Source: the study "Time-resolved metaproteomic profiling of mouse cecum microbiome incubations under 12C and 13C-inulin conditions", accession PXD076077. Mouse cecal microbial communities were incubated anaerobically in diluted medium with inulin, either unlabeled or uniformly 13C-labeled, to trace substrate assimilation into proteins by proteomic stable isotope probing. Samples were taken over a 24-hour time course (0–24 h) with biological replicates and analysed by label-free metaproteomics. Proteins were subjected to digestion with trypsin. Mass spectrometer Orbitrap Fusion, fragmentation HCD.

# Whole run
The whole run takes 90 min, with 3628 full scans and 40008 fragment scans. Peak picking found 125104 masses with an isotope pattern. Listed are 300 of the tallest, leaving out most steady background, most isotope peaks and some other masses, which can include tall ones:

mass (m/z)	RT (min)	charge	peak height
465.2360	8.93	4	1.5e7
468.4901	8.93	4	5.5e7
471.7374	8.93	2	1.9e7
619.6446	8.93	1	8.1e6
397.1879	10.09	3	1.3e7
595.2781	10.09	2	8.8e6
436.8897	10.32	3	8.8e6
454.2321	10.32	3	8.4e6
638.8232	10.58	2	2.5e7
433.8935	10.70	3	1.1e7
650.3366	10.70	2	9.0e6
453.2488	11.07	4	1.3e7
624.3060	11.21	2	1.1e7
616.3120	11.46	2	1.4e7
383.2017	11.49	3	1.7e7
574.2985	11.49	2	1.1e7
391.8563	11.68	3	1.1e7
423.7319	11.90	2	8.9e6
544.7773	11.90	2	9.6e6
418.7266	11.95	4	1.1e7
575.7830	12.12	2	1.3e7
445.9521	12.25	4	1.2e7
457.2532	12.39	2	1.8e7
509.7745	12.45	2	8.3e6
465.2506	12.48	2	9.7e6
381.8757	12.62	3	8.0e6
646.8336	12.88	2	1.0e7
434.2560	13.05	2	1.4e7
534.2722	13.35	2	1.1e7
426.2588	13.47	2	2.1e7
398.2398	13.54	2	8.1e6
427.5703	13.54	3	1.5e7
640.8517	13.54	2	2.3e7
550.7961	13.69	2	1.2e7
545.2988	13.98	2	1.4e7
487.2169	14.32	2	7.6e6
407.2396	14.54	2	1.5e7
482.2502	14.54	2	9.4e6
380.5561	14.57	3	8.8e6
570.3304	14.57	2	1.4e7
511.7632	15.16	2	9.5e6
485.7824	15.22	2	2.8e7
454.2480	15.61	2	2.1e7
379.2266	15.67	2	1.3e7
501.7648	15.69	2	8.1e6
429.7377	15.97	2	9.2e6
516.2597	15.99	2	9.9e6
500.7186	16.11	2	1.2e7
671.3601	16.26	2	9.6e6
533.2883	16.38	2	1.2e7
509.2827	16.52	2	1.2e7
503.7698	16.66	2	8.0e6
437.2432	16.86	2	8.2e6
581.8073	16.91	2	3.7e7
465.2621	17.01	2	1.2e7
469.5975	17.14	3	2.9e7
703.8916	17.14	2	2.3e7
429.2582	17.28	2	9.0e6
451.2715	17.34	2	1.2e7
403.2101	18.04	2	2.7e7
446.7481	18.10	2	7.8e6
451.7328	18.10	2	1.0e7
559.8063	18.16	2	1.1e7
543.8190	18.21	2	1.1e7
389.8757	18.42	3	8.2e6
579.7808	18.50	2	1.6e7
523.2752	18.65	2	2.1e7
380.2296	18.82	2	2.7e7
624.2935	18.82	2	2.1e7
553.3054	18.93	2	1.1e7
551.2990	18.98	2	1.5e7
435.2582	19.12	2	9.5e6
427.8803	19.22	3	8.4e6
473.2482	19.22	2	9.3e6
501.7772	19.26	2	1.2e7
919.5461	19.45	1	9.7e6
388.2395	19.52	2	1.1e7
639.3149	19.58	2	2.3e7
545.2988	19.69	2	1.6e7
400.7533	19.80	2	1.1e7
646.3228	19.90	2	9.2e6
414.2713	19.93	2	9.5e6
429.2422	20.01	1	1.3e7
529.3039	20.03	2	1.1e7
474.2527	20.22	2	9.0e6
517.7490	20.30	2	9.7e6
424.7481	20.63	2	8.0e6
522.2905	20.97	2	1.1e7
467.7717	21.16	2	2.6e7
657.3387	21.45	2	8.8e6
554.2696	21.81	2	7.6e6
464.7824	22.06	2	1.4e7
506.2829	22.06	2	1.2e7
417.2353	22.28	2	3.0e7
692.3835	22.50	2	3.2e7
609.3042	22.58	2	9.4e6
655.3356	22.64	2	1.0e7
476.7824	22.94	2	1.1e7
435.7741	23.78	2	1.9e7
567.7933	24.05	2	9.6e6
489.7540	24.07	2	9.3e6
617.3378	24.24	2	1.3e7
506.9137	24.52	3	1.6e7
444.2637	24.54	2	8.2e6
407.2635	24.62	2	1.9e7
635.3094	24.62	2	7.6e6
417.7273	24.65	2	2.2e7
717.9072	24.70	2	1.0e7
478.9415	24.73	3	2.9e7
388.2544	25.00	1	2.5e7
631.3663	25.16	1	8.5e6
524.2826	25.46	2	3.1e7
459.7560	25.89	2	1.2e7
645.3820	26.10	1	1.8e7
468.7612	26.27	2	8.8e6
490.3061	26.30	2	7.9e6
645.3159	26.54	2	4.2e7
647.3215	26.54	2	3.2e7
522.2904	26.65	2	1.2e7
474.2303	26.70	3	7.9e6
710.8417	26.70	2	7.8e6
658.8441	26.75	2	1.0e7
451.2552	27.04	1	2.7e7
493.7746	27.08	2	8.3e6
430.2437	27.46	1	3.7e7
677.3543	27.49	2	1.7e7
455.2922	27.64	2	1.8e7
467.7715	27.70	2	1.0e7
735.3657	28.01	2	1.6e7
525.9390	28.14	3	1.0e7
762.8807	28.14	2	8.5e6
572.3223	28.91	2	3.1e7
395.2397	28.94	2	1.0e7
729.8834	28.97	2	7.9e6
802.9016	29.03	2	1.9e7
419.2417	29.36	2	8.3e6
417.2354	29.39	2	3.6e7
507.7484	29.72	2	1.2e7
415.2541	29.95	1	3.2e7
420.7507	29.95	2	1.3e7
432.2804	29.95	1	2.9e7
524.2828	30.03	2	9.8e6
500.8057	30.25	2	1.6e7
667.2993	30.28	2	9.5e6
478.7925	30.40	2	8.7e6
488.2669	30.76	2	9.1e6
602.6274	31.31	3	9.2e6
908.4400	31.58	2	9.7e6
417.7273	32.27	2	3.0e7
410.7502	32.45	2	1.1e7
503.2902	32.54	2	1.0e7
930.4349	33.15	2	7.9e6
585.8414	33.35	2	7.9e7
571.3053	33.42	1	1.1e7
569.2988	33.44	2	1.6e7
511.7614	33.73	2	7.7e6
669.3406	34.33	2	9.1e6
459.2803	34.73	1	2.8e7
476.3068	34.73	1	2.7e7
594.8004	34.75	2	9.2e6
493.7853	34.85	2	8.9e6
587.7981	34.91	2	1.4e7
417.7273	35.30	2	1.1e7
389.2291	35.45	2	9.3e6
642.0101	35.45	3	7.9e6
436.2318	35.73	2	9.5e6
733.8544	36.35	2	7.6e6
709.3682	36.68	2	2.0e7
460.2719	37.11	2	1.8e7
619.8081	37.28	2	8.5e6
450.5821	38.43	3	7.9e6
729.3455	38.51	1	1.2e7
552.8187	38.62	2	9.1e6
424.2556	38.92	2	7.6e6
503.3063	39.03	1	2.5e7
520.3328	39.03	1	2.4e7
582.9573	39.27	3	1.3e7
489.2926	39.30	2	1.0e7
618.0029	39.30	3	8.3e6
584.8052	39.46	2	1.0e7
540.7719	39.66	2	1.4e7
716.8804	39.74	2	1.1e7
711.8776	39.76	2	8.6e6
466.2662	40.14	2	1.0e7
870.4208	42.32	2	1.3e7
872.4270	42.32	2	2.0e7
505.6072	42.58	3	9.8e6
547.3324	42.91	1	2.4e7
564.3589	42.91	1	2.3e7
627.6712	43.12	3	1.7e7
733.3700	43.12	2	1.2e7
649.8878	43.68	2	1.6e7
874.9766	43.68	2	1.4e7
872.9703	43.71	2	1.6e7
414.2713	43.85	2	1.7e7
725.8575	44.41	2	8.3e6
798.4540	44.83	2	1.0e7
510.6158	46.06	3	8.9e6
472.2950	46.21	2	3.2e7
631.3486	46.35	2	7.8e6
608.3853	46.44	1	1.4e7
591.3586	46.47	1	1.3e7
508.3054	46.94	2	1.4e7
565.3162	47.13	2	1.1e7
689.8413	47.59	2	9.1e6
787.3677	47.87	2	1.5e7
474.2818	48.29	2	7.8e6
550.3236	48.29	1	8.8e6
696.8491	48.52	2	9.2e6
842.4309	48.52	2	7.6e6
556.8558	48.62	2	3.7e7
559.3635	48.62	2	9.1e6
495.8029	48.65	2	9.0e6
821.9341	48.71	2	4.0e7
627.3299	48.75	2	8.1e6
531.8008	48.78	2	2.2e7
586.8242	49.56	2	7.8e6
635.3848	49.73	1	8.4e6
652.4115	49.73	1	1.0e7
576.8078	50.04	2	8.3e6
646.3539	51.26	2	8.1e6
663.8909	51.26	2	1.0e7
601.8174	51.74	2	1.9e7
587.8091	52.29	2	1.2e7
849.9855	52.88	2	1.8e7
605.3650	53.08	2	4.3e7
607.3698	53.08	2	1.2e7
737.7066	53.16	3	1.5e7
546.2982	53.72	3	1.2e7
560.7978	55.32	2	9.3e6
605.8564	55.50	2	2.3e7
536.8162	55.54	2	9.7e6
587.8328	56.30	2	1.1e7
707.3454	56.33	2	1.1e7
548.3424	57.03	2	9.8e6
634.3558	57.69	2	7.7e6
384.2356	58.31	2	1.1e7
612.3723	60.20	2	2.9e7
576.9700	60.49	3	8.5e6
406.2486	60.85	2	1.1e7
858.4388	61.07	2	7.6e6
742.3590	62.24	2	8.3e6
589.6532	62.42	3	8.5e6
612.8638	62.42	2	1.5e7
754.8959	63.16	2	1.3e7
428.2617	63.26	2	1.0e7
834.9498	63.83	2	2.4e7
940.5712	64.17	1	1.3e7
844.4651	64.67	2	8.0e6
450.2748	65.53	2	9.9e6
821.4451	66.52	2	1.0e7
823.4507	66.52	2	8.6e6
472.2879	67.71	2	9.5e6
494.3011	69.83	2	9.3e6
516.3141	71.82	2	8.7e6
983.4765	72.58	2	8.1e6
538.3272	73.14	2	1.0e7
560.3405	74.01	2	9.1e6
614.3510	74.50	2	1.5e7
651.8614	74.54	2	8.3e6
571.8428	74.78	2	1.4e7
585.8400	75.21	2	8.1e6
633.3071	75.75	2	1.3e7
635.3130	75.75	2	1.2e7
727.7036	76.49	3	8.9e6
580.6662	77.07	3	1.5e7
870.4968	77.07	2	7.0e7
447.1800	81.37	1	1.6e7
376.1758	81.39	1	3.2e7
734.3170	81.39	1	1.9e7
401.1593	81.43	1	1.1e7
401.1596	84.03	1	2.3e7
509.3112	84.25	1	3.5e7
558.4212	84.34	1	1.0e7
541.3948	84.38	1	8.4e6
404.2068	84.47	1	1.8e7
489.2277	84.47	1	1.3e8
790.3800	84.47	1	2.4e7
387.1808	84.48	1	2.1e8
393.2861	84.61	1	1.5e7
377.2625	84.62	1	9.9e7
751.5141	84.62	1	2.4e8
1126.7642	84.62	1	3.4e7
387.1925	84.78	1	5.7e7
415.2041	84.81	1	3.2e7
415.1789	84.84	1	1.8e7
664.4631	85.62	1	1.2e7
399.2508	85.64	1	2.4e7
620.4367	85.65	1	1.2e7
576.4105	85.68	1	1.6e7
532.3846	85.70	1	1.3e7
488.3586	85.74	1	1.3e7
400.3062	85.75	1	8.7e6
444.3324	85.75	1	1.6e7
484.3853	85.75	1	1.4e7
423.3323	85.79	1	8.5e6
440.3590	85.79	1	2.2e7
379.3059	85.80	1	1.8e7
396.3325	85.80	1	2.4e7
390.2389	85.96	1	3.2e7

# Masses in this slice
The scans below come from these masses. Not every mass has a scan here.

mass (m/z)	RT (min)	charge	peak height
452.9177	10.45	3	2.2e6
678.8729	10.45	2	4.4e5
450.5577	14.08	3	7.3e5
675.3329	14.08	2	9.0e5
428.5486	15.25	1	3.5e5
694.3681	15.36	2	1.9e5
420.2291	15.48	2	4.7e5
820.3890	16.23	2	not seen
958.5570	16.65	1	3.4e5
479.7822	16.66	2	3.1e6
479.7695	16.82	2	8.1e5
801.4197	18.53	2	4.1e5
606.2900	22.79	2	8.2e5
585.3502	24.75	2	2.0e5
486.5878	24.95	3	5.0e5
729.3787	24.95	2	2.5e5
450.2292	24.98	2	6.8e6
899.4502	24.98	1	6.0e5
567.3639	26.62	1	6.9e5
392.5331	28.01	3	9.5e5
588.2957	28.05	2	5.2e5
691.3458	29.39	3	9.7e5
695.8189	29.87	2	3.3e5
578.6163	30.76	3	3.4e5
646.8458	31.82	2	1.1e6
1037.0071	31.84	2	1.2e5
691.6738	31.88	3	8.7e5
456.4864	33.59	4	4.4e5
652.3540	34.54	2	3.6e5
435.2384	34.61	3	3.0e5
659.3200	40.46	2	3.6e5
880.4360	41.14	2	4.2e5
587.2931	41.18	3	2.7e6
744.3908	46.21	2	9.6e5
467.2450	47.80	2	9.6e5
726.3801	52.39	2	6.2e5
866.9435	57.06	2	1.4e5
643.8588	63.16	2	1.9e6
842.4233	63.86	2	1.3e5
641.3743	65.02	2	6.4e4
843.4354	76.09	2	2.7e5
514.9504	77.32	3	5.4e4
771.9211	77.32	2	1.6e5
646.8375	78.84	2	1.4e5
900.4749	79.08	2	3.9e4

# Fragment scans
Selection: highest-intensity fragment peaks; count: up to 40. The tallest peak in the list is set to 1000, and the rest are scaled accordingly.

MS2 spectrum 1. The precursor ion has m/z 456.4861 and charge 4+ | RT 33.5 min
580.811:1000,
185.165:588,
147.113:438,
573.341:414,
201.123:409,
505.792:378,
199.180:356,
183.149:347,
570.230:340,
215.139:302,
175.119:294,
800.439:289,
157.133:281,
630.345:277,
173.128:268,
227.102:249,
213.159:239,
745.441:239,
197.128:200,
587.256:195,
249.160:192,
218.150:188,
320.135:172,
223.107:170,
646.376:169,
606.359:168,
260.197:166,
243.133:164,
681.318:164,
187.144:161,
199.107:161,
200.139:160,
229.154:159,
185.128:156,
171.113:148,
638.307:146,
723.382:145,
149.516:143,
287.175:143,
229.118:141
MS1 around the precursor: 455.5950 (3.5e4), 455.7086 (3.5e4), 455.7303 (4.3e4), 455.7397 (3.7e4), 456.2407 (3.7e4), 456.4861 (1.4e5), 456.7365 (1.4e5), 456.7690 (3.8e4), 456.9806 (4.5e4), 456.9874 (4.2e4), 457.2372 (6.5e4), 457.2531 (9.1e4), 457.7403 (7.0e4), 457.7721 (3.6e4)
Call: QAHYSPEPLGHFGLAAK
Match probability: 0.90
Peaks accounted for:
y1 147.113
y2-NH3 201.123
y10++ 505.792
b5-NH3 570.230
y8 800.439
b5 587.256
y2 218.150
b3-NH3 320.135
y6 606.359
y2-H2O 200.139

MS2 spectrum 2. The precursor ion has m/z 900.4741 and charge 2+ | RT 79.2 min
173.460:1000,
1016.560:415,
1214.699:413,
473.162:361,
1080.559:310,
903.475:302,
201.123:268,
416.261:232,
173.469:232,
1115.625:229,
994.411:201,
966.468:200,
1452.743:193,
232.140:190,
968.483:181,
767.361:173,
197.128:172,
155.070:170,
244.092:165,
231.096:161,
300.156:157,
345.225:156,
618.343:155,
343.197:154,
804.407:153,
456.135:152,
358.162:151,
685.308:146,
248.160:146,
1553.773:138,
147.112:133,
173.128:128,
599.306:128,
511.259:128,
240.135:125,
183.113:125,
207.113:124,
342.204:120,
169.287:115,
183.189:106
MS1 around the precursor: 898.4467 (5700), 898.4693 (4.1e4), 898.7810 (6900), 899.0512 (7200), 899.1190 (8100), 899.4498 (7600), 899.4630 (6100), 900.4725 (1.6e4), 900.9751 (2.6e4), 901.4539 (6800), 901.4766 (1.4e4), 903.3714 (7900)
Call: DNQDIVVLVADLADATK
Match probability: 0.98
Peaks accounted for:
y10 1016.560
y12 1214.699
b4 473.162
y9 903.475
y11 1115.625
b7-NH3 767.361
int ADL 300.156
y6 618.343
y8 804.407
b4-NH3 456.135
b6 685.308
y2 248.160
y1 147.112

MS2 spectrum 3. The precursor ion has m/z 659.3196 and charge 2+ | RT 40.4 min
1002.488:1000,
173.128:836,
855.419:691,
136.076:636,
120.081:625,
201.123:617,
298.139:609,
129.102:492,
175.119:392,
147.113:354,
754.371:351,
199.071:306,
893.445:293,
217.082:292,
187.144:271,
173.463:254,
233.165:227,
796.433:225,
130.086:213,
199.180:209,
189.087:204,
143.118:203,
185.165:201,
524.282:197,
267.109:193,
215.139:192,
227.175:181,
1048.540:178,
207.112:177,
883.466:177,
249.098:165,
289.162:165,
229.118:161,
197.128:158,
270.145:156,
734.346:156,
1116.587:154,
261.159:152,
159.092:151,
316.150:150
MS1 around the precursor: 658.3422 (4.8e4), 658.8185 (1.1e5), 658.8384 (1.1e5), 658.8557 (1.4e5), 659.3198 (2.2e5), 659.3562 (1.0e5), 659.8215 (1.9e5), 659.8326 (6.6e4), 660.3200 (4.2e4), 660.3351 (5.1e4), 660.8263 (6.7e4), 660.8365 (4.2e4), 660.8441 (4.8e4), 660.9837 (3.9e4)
Call: DTVFTTEYSVR
Match probability: 0.99
Peaks accounted for:
y8 1002.488
int TV-CO 173.128
y7 855.419
Imm-Y 136.076
Imm-F 120.081
int TV 201.123
b3-H2O 298.139
y1 175.119
y6 754.371
b2-H2O 199.071
b2 217.082
a2 189.087
y4 524.282
b3 316.150

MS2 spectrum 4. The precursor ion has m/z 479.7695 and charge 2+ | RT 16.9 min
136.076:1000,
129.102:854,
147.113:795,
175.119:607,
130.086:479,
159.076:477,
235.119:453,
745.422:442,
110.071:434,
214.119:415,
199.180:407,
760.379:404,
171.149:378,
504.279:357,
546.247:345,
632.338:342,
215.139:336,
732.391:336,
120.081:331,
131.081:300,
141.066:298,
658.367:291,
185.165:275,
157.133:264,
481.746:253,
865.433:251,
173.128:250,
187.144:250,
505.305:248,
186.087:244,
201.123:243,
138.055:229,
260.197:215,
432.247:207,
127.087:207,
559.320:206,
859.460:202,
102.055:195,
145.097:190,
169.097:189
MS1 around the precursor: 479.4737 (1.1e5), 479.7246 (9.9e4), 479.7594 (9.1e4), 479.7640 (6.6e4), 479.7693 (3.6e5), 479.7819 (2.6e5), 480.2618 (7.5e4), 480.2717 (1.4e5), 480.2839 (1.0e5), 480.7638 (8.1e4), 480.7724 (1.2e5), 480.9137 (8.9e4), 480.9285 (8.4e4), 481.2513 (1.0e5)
Call: not identified

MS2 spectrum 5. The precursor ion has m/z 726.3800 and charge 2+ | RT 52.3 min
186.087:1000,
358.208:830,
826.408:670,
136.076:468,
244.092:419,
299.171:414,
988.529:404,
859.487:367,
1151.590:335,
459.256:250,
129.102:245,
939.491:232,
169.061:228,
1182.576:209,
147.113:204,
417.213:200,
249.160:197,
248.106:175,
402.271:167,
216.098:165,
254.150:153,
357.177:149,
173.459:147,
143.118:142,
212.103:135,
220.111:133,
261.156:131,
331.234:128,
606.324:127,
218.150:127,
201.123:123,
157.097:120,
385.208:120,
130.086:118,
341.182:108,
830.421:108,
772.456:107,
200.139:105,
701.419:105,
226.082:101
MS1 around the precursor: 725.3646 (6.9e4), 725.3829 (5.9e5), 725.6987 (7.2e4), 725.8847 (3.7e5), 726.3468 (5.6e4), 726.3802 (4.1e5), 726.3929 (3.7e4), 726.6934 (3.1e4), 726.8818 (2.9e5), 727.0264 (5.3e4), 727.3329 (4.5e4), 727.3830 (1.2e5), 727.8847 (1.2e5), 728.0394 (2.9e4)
Call: VGIDQIGYFTPNK
Match probability: 0.99
Peaks accounted for:
y3 358.208
y7 826.408
Imm-Y 136.076
int QIG 299.171
y4 459.256
a2 129.102
y8 939.491
y10 1182.576
y1 147.113
int IDQ 357.177
y2 261.156
y5 606.324
b2 157.097
b4 385.208
y1-NH3 130.086
y3-NH3 341.182

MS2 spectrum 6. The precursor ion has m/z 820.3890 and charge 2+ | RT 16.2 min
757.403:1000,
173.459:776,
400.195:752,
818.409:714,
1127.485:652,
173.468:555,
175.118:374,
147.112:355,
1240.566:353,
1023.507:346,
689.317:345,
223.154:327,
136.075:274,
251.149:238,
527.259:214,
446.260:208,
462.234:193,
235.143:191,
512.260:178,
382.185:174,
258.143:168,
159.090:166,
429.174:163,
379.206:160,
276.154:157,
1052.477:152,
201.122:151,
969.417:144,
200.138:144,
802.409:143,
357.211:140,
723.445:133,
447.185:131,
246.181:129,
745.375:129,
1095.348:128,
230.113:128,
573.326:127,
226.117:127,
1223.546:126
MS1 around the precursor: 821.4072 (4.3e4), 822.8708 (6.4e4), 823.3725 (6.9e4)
Call: YVHLGTGNYNDSTAK
Match probability: 0.90
Peaks accounted for:
b3 400.195
y11 1127.485
y1 147.112
y12 1240.566
y13++ 689.317
Imm-Y 136.075
a2 235.143
b3-H2O 382.185
y2-NH3 201.122
y9 969.417
y2-H2O 200.138
y12-NH3 1223.546

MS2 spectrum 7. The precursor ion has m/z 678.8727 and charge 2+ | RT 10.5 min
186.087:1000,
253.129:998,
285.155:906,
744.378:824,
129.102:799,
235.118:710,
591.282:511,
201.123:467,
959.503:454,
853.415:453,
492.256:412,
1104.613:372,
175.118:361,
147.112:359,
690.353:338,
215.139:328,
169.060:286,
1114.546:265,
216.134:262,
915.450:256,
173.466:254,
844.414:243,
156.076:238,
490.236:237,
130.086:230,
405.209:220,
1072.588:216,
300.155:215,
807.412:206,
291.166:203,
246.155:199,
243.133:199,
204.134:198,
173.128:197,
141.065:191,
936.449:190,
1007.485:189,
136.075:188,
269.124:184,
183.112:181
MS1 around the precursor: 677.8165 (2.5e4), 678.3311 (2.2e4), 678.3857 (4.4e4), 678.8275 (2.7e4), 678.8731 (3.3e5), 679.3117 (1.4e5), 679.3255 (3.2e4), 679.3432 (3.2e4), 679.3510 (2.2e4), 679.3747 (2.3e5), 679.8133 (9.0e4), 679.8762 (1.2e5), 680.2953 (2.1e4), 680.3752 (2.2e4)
Call: GQVLSKPGSIHPH
Match probability: 0.99
Peaks accounted for:
b2 186.087
y2 253.129
b3 285.155
y7 744.378
y2-H2O 235.118
y9 959.503
int PGSIH 492.256
b11 1104.613
b2-NH3 169.060
y1 156.076
y10 1072.588

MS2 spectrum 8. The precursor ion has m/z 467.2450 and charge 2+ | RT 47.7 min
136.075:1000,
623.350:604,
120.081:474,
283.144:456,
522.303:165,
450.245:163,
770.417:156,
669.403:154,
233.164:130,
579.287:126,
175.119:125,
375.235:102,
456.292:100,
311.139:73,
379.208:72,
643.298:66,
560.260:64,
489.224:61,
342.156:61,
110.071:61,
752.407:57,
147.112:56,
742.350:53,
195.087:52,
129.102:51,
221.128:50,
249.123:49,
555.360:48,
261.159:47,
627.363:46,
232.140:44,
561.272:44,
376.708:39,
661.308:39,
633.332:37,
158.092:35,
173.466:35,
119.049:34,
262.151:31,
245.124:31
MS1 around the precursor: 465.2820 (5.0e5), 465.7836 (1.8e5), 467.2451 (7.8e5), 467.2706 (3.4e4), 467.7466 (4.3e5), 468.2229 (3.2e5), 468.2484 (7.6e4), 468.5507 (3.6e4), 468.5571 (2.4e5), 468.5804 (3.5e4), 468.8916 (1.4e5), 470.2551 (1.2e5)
Call: YFTFLSR
Match probability: 0.99
Peaks accounted for:
Imm-Y 136.075
y5 623.350
Imm-F 120.081
a2 283.144
y4 522.303
y6 770.417
int FL-CO 233.164
y1 175.119
y3 375.235
b2 311.139
y6-H2O 752.407
int FT-CO 221.128
int FT 249.123
int FL 261.159
y6-H2O++ 376.708
y1-NH3 158.092
y2 262.151
y2-NH3 245.124
Further peaks fit a co-eluting peptide: HGFFATYEAFGR [z=3] - b2 195.087, y2 232.140, b3 342.156, y3 379.208, y4 450.245, b4 489.224, b5 560.260, y5 579.287, b6 661.308, y6 742.350

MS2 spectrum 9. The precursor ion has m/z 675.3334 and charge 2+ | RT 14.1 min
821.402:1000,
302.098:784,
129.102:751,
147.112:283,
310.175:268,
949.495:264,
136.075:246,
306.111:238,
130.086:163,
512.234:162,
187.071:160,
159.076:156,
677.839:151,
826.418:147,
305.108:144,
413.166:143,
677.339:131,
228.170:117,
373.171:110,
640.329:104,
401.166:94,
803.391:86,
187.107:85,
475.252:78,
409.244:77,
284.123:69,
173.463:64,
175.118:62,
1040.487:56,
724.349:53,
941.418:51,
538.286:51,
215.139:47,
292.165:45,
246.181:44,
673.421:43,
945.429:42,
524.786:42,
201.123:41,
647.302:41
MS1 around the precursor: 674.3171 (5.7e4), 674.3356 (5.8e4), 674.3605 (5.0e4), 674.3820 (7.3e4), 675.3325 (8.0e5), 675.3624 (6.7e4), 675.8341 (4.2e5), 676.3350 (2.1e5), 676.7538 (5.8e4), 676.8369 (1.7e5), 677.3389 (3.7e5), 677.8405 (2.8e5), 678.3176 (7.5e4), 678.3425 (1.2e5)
Call: DADVKPGEEVYK
Match probability: 0.99
Peaks accounted for:
y7 821.402
b3 302.098
y1-H2O 129.102
y1 147.112
y2 310.175
y8 949.495
Imm-Y 136.075
y1-NH3 130.086
b5-NH3 512.234
b2 187.071
a2 159.076
int PGEE 413.166
int VK 228.170
a4 373.171
b4 401.166
y7-H2O 803.391
y8++ 475.252
y3 409.244
int PGE 284.123
b10 1040.487
y6 724.349
b9 941.418
y4 538.286
y2-H2O 292.165
y9++ 524.786

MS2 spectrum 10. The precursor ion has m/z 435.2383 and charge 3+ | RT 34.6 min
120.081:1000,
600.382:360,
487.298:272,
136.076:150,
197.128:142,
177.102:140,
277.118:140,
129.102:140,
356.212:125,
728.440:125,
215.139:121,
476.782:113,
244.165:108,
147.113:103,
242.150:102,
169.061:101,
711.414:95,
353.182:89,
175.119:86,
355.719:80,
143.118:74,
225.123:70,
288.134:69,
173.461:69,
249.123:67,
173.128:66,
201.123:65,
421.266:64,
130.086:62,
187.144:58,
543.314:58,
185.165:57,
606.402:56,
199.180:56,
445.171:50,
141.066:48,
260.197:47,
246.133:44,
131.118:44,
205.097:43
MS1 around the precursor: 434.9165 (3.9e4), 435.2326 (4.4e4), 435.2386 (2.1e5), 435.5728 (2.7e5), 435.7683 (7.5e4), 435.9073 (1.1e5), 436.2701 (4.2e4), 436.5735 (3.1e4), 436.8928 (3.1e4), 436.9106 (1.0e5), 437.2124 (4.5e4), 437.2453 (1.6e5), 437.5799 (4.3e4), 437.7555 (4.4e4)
Call: EGFELQLSRPK
Match probability: 0.99
Peaks accounted for:
Imm-F 120.081
y5 600.382
y4 487.298
int GF-CO 177.102
int FE 277.118
y1-H2O 129.102
y6-NH3++ 356.212
y6 728.440
y8-H2O++ 476.782
y2 244.165
y1 147.113
int LQ 242.150
b2-H2O 169.061
y6-NH3 711.414
y6-H2O++ 355.719
int FE-CO 249.123
int LS-CO 173.128
int LS 201.123
y7++ 421.266
y1-NH3 130.086
b4-H2O 445.171
int GF 205.097

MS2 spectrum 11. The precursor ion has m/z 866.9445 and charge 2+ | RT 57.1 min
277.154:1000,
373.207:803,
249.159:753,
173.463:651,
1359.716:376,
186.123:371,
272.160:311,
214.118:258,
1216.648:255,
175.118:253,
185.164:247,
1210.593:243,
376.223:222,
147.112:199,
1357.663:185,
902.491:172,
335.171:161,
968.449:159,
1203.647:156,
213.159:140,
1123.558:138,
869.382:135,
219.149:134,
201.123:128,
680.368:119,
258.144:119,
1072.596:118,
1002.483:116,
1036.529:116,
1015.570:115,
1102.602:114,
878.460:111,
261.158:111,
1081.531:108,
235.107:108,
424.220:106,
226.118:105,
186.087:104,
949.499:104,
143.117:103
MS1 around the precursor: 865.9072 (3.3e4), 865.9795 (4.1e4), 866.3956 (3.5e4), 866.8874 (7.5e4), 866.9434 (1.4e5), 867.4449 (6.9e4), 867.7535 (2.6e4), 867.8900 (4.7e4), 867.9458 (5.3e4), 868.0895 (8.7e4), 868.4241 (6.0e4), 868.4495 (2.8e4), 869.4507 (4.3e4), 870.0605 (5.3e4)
Call: YLVFSSSAATYGIPEK
Match probability: 0.99
Peaks accounted for:
b2 277.154
y3 373.207
a2 249.159
int LV-CO 185.164
y12 1210.593
b3 376.223
y1 147.112
y13 1357.663
int LV 213.159
y11 1123.558
y2-H2O 258.144
y10 1036.529
y8 878.460
int FS 235.107
y9 949.499

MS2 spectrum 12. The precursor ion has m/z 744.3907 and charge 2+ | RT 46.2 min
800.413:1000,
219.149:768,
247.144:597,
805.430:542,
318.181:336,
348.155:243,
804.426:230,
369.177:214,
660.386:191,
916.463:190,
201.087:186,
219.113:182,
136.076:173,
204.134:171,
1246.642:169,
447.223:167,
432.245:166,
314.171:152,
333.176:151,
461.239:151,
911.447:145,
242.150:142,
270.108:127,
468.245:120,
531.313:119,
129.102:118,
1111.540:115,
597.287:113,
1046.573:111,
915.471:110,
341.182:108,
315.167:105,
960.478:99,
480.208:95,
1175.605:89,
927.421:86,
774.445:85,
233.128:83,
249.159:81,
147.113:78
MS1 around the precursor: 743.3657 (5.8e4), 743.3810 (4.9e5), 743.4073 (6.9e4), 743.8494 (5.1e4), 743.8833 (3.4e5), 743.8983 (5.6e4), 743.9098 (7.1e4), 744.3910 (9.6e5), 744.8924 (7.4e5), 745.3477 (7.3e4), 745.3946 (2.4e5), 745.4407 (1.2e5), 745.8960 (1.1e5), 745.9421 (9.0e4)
Call: VFAELQPGDVVEGK
Match probability: 0.99
Peaks accounted for:
y8 800.413
a2 219.149
b2 247.144
b3 318.181
int FAE 348.155
int PGDV 369.177
int AE 201.087
int FA 219.113
y2 204.134
b4 447.223
y4 432.245
int AEL 314.171
y3 333.176
int FAEL 461.239
y9-NH3 911.447
int LQ 242.150
int PGD 270.108
int ELQP 468.245
y5 531.313
y1-H2O 129.102
int PGDVVE 597.287
y3-H2O 315.167
y1 147.113

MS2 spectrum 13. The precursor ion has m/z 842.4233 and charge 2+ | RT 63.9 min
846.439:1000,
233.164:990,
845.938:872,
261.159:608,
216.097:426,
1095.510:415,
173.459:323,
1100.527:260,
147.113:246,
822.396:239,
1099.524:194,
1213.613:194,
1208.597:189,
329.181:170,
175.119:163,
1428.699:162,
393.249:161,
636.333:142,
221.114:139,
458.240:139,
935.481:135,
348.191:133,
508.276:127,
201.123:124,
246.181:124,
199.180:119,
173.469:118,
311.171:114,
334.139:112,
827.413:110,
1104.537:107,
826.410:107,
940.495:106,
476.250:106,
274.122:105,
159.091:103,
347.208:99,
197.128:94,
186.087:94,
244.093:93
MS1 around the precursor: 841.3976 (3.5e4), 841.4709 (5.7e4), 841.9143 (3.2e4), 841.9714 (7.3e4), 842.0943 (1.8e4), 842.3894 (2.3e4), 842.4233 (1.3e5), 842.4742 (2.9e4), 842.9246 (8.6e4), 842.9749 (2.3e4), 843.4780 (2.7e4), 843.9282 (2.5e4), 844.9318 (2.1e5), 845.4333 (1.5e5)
Call: FLSQIC[+57.0215]LADQDFVK
Match probability: 0.99
Peaks accounted for:
a2 233.164
b2 261.159
int SQ 216.097
y9 1095.510
y1 147.113
y7 822.396
y10 1208.597
int LSQ 329.181
y3 393.249
y5 636.333
b4-H2O 458.240
y8 935.481
b3 348.191
y4 508.276
int LS 201.123
y2 246.181
int LSQ-H2O 311.171
b4 476.250
int IC[+57.0215] 274.122
int DQ 244.093

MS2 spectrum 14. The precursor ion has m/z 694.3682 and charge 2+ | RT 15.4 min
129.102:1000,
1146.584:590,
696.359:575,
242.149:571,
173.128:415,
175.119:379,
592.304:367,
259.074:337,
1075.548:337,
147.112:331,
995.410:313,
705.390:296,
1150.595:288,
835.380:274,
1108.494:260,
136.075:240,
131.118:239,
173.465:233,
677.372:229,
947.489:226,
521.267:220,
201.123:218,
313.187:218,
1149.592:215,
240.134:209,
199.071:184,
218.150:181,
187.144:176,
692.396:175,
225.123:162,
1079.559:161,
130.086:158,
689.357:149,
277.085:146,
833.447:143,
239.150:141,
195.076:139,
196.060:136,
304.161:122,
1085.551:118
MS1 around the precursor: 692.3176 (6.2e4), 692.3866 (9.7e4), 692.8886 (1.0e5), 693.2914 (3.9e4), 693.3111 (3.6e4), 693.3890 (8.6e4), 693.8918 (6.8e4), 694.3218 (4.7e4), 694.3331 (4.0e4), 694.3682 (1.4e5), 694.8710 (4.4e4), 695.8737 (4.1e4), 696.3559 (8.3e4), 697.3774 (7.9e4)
Call: LQAGANQLASGTTR
Match probability: 0.99
Peaks accounted for:
y12 1146.584
b2 242.149
y1 175.119
y6 592.304
y11 1075.548
y7 705.390
y9 947.489
y5 521.267
b3 313.187
b2-NH3 225.123
y8 833.447

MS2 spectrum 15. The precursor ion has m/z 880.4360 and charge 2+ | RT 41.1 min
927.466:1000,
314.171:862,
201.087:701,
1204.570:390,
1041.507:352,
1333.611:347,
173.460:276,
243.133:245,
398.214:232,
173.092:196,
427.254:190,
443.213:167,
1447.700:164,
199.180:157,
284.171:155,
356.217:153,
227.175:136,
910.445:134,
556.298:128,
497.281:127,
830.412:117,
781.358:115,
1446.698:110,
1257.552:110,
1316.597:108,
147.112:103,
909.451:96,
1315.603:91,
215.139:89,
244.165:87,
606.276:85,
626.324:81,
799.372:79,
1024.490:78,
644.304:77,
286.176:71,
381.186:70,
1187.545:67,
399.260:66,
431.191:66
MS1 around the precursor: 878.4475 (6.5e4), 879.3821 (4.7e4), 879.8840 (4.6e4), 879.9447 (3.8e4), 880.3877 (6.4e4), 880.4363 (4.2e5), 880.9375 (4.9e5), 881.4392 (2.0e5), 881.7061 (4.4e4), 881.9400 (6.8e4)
Call: AEIIEYNPGFEVNHK
Match probability: 0.99
Peaks accounted for:
y8 927.466
b3 314.171
b2 201.087
y10 1204.570
y9 1041.507
y11 1333.611
int EI 243.133
y3 398.214
a2 173.092
b4 427.254
y12 iso1 1447.700
int II-CO 199.180
y2 284.171
int EII 356.217
int II 227.175
y8-NH3 910.445
b5 556.298
y4 497.281
y7 830.412
y12 1446.698
y11-NH3 1316.597
y1 147.112
y8-H2O 909.451
y11-H2O 1315.603
int EI-CO 215.139
y5 626.324
y9-NH3 1024.490
int PGFEVN 644.304
a3 286.176
y3-NH3 381.186
y10-NH3 1187.545
a4 399.260
int PGFE 431.191

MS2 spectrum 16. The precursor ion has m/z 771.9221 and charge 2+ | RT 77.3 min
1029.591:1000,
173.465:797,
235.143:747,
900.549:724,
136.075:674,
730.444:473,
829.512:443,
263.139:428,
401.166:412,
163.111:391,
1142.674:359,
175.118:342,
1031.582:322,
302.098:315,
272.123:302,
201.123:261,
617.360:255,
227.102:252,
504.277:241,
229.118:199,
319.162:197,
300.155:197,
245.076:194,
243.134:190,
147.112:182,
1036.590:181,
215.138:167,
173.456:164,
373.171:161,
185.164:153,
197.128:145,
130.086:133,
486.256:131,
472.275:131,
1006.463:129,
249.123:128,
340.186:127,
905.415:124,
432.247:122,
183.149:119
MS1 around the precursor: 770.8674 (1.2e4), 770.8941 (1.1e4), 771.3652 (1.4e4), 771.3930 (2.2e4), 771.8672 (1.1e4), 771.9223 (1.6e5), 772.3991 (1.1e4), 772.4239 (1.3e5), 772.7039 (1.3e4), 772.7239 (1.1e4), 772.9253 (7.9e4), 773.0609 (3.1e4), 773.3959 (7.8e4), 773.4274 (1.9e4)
Call: VGDEIEAVILTLDR
Match probability: 0.99
Peaks accounted for:
y9 1029.591
y8 900.549
y6 730.444
y7 829.512
b4 401.166
y10 1142.674
y1 175.118
int GDE 302.098
b3 272.123
y5 617.360
y4 504.277
int EAV 300.155
a4 373.171

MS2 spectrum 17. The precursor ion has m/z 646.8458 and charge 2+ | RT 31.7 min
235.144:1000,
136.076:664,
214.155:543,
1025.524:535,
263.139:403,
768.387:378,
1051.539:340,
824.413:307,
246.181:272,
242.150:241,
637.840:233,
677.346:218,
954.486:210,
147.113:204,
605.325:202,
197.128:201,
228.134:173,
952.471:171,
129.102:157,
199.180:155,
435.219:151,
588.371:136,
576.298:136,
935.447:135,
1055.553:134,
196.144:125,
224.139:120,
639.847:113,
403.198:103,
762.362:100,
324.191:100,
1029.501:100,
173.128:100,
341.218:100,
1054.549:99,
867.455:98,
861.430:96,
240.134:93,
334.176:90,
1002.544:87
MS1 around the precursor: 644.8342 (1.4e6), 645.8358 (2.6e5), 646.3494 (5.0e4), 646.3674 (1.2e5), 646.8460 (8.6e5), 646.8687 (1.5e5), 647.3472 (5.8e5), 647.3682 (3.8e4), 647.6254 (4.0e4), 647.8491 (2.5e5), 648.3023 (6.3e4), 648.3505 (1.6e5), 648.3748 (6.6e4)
Call: QIVQFTGASDVK
Match probability: 0.99
Peaks accounted for:
a2 214.155
y10 1051.539
y8 824.413
y2 246.181
b2 242.150
precursor-H2O++ 637.840
y7 677.346
y1 147.113
y9 952.471
y1-H2O 129.102
y6 576.298
y9-NH3 935.447
b2-H2O 224.139
b3-NH3 324.191
b10-H2O 1029.501
b3 341.218

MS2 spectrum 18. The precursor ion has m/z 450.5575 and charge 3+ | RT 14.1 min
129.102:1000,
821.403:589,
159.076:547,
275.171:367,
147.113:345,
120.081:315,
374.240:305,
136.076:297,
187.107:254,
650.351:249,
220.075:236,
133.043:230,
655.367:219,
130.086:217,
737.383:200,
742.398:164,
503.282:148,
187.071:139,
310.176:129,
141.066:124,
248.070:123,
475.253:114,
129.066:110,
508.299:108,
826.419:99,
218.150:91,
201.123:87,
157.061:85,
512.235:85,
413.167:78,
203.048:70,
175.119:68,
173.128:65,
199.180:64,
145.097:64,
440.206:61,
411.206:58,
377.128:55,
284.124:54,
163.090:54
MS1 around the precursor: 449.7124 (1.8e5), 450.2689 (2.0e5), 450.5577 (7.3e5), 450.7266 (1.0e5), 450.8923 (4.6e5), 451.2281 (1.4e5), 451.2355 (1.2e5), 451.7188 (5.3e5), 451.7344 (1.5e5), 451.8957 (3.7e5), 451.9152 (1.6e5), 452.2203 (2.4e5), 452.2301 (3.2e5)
The same neutral mass as scan 9, at another charge and at about the same time. Recurring here: that scan's b2, y1, y2, y7 and y8++.
Call: DADVKPGEEVYK
Match probability: 0.90
Peaks accounted for:
y1-H2O 129.102
y7 821.403
a2 159.076
y1 147.113
Imm-Y 136.076
y1-NH3 130.086
b2 187.071
y2 310.176
y8++ 475.253
b5-NH3 512.235
int PGEE 413.167
y7++ 411.206
int PGE 284.124
Further peaks fit a co-eluting peptide: C[+57.0215]SFEVGAK [z=2] - y2 218.150, b2 248.070, y3 275.171, y4 374.240, y5 503.282, y6 650.351, y7 737.383

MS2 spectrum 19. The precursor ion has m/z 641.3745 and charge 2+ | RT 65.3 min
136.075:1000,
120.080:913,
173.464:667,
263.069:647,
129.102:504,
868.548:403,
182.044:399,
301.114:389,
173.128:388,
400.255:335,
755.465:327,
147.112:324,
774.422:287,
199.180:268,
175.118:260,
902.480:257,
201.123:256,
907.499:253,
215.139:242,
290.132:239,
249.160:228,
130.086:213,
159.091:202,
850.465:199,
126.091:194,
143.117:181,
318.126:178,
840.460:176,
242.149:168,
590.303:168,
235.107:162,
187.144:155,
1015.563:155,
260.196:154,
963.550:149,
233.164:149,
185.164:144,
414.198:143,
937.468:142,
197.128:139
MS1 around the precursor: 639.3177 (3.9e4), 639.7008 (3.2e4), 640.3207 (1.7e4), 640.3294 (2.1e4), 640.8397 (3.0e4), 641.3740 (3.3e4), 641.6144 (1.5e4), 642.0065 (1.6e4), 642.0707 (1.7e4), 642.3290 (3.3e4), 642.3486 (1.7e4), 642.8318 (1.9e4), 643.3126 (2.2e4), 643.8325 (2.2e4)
Call: DGQILLELPGVK
Match probability: 0.90
Peaks accounted for:
y1-H2O 129.102
y8 868.548
b3 301.114
y4 400.255
y7 755.465
y1 147.112
y1-NH3 130.086
b4 414.198

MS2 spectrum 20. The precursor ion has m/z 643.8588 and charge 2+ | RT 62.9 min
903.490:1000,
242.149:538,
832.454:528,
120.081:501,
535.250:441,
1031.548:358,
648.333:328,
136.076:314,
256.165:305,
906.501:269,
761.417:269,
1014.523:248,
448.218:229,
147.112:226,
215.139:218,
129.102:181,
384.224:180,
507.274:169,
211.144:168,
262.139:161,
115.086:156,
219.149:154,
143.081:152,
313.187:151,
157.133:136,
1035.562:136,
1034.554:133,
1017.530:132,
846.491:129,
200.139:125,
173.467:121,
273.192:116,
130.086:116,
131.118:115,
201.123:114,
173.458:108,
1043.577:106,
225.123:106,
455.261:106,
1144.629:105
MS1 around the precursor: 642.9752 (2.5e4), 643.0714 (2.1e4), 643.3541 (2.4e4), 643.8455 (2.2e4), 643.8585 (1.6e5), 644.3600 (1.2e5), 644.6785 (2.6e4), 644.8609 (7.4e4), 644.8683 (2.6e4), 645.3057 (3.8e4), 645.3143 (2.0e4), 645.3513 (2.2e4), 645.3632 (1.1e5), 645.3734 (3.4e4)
Call: AALQAALLSWDK
Match probability: 0.99
Peaks accounted for:
y8 903.490
int LQ 242.149
y7 832.454
y4 535.250
y9 1031.548
y5 648.333
b3 256.165
y6 761.417
y9-NH3 1014.523
y3 448.218
y1 147.112
y1-H2O 129.102
b4 384.224
y9-H2O++ 507.274
y2 262.139
a2 115.086
b2 143.081
int ALQ 313.187
y1-NH3 130.086
int LS 201.123
b5 455.261
y10 1144.629

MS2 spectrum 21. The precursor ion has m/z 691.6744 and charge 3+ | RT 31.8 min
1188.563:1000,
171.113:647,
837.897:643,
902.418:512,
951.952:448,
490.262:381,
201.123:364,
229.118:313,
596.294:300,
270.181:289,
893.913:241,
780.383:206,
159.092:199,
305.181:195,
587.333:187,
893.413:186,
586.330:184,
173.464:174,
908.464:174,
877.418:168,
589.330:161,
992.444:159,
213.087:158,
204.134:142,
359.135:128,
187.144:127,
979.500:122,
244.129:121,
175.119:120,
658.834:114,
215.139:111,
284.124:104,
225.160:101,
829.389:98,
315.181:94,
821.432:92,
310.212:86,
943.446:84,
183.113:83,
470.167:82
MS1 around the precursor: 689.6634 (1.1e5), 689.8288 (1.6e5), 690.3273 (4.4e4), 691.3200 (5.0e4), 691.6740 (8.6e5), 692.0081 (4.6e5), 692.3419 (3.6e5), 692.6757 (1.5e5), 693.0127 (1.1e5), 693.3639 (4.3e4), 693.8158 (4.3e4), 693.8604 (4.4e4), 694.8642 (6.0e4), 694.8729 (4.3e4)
Call: AVVEN[+0.9840]GWKPVDC[+57.0215]QVGQTGK
Match probability: 0.99
Peaks accounted for:
y11 1188.563
b2 171.113
y15++ 837.897
y16++ 902.418
y17++ 951.952
y5 490.262
int VE-CO 201.123
int VE 229.118
b3 270.181
y16-NH3++ 893.913
y14++ 780.383
Imm-W 159.092
y3 305.181
y16-H2O++ 893.413
y8 877.418
y6 589.330
y9 992.444
y2 204.134
int N[+0.9840]GW 359.135
y12++ 658.834
y15-NH3++ 829.389
int WK 315.181
y17-NH3++ 943.446

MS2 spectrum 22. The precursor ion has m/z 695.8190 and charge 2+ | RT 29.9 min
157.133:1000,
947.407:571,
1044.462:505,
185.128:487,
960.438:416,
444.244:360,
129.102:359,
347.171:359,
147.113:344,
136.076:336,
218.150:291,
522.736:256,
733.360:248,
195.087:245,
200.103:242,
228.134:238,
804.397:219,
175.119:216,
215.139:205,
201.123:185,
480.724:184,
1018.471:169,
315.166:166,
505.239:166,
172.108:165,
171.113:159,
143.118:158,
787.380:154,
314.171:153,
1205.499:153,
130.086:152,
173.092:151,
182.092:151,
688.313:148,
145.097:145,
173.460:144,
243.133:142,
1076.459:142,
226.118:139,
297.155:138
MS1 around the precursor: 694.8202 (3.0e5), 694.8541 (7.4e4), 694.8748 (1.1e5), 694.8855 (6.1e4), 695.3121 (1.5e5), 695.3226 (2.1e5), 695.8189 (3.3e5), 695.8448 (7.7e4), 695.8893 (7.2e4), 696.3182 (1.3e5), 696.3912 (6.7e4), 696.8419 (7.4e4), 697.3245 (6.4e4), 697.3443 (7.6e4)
Call: QAFPC[+57.0215]VDEPEAK
Match probability: 0.99
Peaks accounted for:
y4 444.244
y1-H2O 129.102
b3 347.171
y1 147.113
y2 218.150
y9++ 522.736
b2 200.103
y2-NH3 201.123
a2 172.108
y7 787.380
y1-NH3 130.086
b2-H2O 182.092
y6 688.313

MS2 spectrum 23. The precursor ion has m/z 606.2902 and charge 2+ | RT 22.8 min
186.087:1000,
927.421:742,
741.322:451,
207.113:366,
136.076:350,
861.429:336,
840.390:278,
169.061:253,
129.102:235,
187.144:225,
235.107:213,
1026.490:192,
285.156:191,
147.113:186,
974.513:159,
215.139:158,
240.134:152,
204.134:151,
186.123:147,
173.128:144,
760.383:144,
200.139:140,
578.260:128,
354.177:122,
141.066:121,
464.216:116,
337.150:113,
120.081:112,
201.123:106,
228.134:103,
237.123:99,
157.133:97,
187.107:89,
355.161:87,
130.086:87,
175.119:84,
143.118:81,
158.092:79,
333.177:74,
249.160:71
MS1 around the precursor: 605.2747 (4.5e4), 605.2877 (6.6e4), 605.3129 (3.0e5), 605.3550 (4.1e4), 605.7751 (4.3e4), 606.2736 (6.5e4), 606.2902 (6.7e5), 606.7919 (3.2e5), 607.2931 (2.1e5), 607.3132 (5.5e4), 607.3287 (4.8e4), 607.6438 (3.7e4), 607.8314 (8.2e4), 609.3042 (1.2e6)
Call: ANVSVYNMEGK
Match probability: 0.99
Peaks accounted for:
b2 186.087
y8 927.421
y6 741.322
Imm-Y 136.076
y7 840.390
b2-NH3 169.061
y1-H2O 129.102
y9 1026.490
b3 285.156
y1 147.113
y2 204.134
y2-H2O 186.123
y5 578.260
b4-H2O 354.177
y4 464.216
y2-NH3 187.107
b4-NH3 355.161
y1-NH3 130.086
a2 158.092
y3 333.177

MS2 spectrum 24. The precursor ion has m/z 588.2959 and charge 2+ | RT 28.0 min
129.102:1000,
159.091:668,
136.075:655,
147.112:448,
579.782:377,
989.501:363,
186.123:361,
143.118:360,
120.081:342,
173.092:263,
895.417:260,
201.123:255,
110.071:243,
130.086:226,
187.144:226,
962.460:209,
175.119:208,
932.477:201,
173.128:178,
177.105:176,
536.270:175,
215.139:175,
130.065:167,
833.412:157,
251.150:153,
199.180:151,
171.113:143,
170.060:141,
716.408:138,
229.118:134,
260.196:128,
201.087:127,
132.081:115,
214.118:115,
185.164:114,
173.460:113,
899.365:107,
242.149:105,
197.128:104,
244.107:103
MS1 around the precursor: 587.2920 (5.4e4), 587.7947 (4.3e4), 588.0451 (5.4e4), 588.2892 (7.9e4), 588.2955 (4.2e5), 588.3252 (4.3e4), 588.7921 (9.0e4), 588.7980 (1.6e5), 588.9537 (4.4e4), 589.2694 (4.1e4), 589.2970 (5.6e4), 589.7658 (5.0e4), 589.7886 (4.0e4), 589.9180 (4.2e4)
Call: WGSETFHALK
Match probability: 0.99
Peaks accounted for:
y1-H2O 129.102
Imm-W 159.091
y1 147.112
precursor-NH3++ 579.782
y9 989.501
Imm-F 120.081
Imm-H 110.071
y1-NH3 130.086
y8 932.477
y6 716.408
y2 260.196
b2 244.107

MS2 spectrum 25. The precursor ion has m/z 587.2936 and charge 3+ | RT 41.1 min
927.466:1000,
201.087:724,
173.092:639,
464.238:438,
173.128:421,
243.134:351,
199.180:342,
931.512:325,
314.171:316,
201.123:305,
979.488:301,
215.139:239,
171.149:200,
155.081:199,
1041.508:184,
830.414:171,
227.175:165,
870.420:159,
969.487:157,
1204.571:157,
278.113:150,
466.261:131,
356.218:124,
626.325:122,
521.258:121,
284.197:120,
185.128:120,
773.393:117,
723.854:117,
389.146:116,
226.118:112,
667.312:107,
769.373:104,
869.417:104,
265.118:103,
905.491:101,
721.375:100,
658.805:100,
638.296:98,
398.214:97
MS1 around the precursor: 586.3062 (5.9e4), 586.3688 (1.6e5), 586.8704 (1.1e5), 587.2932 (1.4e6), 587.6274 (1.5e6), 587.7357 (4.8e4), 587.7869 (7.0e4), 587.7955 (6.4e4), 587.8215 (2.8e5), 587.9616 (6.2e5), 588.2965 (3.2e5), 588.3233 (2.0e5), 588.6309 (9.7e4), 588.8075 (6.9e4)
The same neutral mass as scan 15, in a different charge state and at about the same time. Shared peaks include that scan's b2, b3, y3, y5, y7, y8, y9 and y10.
Call: AEIIEYNPGFEVNHK
Match probability: 0.99
Peaks accounted for:
y8 927.466
b2 201.087
a2 173.092
y8++ 464.238
int EI 243.134
int II-CO 199.180
b3 314.171
int EI-CO 215.139
int PG 155.081
y9 1041.508
y7 830.414
int II 227.175
y10 1204.571
int YN 278.113
int EII 356.218
y5 626.325
y9++ 521.258
y6 773.393
y12++ 723.854
y11++ 667.312
y3 398.214

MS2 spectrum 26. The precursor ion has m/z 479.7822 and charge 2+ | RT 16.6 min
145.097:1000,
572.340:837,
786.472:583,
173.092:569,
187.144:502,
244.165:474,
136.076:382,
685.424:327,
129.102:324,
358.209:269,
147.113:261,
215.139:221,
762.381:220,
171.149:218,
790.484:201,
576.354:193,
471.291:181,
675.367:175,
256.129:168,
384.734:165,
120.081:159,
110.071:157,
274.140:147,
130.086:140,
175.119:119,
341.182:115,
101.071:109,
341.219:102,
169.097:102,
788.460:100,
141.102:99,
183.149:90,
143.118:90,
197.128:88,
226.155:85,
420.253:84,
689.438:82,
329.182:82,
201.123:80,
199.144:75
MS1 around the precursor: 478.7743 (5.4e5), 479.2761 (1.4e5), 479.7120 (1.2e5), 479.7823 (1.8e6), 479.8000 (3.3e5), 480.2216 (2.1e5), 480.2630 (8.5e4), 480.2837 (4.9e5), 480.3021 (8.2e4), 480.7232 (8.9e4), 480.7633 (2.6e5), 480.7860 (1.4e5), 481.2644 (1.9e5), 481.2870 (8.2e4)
Call: TATITINPK
Match probability: 0.99
Peaks accounted for:
a2 145.097
y5 572.340
y7 786.472
b2 173.092
int TI-CO 187.144
y2 244.165
y6 685.424
y1-H2O 129.102
y3 358.209
y1 147.113
int TI 215.139
y4 471.291
b3-H2O 256.129
y7-H2O++ 384.734
b3 274.140
y1-NH3 130.086
y3-NH3 341.182
int TI-H2O 197.128
y2-H2O 226.155
y8-H2O++ 420.253
int TIN 329.182

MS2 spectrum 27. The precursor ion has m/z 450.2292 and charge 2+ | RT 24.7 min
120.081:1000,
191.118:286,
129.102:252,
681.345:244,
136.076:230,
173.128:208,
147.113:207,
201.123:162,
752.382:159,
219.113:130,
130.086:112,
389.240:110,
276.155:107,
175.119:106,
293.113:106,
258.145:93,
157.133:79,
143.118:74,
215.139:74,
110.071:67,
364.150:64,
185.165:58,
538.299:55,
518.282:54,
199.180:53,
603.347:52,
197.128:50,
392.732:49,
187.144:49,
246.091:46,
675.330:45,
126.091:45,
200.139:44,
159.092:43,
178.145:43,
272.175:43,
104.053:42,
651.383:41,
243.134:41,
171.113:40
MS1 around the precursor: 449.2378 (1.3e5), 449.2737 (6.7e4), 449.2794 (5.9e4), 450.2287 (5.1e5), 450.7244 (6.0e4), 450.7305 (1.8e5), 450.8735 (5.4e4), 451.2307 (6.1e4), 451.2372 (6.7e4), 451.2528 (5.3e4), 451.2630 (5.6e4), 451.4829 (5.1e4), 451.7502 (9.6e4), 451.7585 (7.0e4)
Call: FAYEIEK
Match probability: 0.99
Peaks accounted for:
Imm-F 120.081
a2 191.118
y1-H2O 129.102
y5 681.345
Imm-Y 136.076
y1 147.113
y6 752.382
b2 219.113
y1-NH3 130.086
y3 389.240
y2 276.155
int YE 293.113
y2-H2O 258.145
int EI-CO 215.139
int AYE 364.150
y4 518.282
int EI 243.134

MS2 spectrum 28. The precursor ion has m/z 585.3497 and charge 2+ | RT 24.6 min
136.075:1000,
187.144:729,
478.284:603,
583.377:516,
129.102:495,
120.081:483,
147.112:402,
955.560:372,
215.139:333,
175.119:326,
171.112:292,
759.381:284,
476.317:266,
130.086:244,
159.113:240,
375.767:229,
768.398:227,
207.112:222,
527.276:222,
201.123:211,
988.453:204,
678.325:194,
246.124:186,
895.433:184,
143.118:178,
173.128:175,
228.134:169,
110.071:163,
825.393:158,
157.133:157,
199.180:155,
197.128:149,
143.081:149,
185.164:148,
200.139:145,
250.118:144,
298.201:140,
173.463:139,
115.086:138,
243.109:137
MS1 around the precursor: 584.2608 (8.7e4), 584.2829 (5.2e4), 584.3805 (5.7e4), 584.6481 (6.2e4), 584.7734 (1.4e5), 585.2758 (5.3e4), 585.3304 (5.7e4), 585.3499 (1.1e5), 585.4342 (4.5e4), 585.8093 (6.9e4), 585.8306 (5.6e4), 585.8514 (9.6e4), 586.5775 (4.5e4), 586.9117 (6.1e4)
Call: ITPEKPLPFK
Match probability: 0.60
Peaks accounted for:
a2 187.144
y8++ 478.284
y1-H2O 129.102
Imm-F 120.081
y1 147.112
y8 955.560
b2 215.139
y1-NH3 130.086
b2-H2O 197.128

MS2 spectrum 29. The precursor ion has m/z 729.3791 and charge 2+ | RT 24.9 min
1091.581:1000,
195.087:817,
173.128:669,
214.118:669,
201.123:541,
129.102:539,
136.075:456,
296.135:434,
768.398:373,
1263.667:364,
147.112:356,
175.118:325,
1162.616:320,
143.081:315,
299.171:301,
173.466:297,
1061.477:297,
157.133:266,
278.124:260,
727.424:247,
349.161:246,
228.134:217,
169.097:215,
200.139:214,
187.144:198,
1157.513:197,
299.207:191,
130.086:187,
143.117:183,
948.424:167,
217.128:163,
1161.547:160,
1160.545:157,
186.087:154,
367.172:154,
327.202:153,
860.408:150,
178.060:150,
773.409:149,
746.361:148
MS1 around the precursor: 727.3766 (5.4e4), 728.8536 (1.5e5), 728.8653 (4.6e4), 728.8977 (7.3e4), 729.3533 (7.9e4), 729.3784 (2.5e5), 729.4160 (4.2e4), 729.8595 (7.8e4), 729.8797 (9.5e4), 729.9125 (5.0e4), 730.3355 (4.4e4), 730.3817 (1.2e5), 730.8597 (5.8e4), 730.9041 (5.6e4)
Call: GHTAPGLYSTLANR
Match probability: 0.90
Peaks accounted for:
y10 1091.581
b2 195.087
Imm-Y 136.075
b3 296.135
y12 1263.667
y1 175.118
y11 1162.616
int LAN 299.171
b3-H2O 278.124
b4-H2O 349.161
b4 367.172

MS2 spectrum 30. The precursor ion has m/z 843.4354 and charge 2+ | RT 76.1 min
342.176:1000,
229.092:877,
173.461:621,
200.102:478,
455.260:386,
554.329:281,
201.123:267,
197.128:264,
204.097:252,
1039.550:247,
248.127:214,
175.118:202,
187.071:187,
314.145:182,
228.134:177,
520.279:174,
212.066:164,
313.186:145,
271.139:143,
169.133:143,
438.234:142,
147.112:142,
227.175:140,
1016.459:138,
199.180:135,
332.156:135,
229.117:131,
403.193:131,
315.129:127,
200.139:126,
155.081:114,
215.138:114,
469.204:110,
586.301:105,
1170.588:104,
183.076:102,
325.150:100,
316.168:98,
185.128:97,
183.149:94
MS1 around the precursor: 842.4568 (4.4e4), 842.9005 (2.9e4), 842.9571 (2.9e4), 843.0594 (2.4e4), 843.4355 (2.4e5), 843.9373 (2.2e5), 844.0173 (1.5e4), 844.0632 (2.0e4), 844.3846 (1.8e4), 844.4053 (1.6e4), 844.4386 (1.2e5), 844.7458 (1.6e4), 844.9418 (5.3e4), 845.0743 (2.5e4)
Call: NNILVQASQAMLAQAN
Match probability: 0.99
Peaks accounted for:
b3 342.176
b2 229.092
int QA 200.102
b4 455.260
b5 554.329
y2 204.097
b10 1039.550
y2-NH3 187.071
y3-H2O 314.145
int NI 228.134
b2-NH3 212.066
int LAQ 313.186
int AQA 271.139
b4-NH3 438.234
int IL 227.175
int IL-CO 199.180
y3 332.156
y4 403.193
y3-NH3 315.129
int NI-CO 200.139
b11 1170.588
b3-NH3 325.150
int AML 316.168
int LA 185.128

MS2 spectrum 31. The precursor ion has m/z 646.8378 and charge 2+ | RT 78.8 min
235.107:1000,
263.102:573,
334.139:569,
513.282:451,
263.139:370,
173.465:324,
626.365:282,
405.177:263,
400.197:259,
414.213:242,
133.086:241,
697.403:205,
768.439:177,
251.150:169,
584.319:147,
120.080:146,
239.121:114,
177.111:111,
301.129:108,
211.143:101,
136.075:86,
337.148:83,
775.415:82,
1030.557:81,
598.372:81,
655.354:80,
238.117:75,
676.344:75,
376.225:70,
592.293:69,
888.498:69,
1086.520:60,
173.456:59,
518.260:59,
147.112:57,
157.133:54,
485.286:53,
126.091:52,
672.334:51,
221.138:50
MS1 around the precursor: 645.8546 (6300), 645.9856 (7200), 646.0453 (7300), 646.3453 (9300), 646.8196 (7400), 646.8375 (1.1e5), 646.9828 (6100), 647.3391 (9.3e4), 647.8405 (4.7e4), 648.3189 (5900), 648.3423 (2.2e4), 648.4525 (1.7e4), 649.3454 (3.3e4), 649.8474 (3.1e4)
Call: DFAAIVYHLPF
Match probability: 0.99
Peaks accounted for:
a2 235.107
b2 263.102
b3 334.139
y4 513.282
y2 263.139
b4 405.177
int VYH 400.197
int YHL 414.213
int HL 251.150
Imm-F 120.080
int YH 301.129
int LP 211.143
Imm-Y 136.075
y6 775.415
y5 676.344
y3 376.225
y7 888.498
b5 518.260

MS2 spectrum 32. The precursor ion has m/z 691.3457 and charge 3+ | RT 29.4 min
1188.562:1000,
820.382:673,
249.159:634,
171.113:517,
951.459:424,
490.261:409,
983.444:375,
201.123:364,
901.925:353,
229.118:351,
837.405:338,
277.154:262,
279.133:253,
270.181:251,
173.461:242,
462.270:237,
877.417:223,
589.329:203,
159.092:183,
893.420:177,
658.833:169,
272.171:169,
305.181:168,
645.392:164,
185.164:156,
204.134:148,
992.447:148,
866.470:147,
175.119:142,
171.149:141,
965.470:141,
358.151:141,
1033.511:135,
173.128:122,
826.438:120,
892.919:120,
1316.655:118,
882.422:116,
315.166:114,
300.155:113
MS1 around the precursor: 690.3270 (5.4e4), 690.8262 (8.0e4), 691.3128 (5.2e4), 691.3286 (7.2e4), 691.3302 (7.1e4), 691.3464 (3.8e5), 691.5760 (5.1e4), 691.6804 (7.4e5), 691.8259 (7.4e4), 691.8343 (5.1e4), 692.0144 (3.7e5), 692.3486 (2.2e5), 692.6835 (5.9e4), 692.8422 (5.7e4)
Relative to scan 21, this peptide measures about 0.99 Da lighter. The peaks in common include scan 21's y2, y3, y5, y6, y8, y9, y11 and y12++. Shifted by that mass, divided by the ion's charge: scan 21's y15++ to 837.405, y16++ to 901.925, y17++ to 951.459.
Call: AVVENGWKPVDC[+57.0215]QVGQTGK
Match probability: 0.99
Peaks accounted for:
y11 1188.562
b2 171.113
y17++ 951.459
y5 490.261
int VE-CO 201.123
y16++ 901.925
int VE 229.118
y15++ 837.405
b3 270.181
y8 877.417
y6 589.329
Imm-W 159.092
y16-NH3++ 893.420
y12++ 658.833
y3 305.181
y2 204.134
y9 992.447
int NGW 358.151
y16-H2O++ 892.919
y12 1316.655

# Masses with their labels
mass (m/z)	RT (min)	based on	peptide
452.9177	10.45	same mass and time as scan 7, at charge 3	GQVLSKPGSIHPH
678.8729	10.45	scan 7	GQVLSKPGSIHPH
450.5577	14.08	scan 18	DADVKPGEEVYK
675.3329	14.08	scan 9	DADVKPGEEVYK
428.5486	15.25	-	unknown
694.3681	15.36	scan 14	LQAGANQLASGTTR
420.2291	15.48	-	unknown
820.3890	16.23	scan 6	YVHLGTGNYNDSTAK
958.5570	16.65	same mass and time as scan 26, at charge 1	TATITINPK
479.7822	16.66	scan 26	TATITINPK
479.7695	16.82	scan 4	unknown
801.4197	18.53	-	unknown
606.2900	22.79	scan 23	ANVSVYNMEGK
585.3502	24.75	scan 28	ITPEKPLPFK (uncertain)
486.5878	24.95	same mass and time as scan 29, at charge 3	GHTAPGLYSTLANR
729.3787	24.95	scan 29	GHTAPGLYSTLANR
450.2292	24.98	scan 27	FAYEIEK
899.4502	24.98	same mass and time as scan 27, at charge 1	FAYEIEK
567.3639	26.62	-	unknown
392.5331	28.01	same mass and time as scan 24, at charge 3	WGSETFHALK
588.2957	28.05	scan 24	WGSETFHALK
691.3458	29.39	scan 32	AVVENGWKPVDC[+57.0215]QVGQTGK
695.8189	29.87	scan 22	QAFPC[+57.0215]VDEPEAK
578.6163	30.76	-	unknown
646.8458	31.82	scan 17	QIVQFTGASDVK
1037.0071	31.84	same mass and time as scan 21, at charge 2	AVVEN[+0.9840]GWKPVDC[+57.0215]QVGQTGK
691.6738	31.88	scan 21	AVVEN[+0.9840]GWKPVDC[+57.0215]QVGQTGK
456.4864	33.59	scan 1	QAHYSPEPLGHFGLAAK
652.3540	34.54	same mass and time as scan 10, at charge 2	EGFELQLSRPK
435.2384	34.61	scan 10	EGFELQLSRPK
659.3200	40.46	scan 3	DTVFTTEYSVR
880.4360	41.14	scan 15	AEIIEYNPGFEVNHK
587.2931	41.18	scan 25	AEIIEYNPGFEVNHK
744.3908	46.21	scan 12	VFAELQPGDVVEGK
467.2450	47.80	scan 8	YFTFLSR
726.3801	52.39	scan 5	VGIDQIGYFTPNK
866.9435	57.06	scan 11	YLVFSSSAATYGIPEK
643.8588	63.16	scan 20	AALQAALLSWDK
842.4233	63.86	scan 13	FLSQIC[+57.0215]LADQDFVK
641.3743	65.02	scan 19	DGQILLELPGVK
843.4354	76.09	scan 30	NNILVQASQAMLAQAN
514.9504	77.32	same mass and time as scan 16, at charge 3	VGDEIEAVILTLDR
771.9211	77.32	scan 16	VGDEIEAVILTLDR
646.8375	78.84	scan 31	DFAAIVYHLPF
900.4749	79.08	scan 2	DNQDIVVLVADLADATK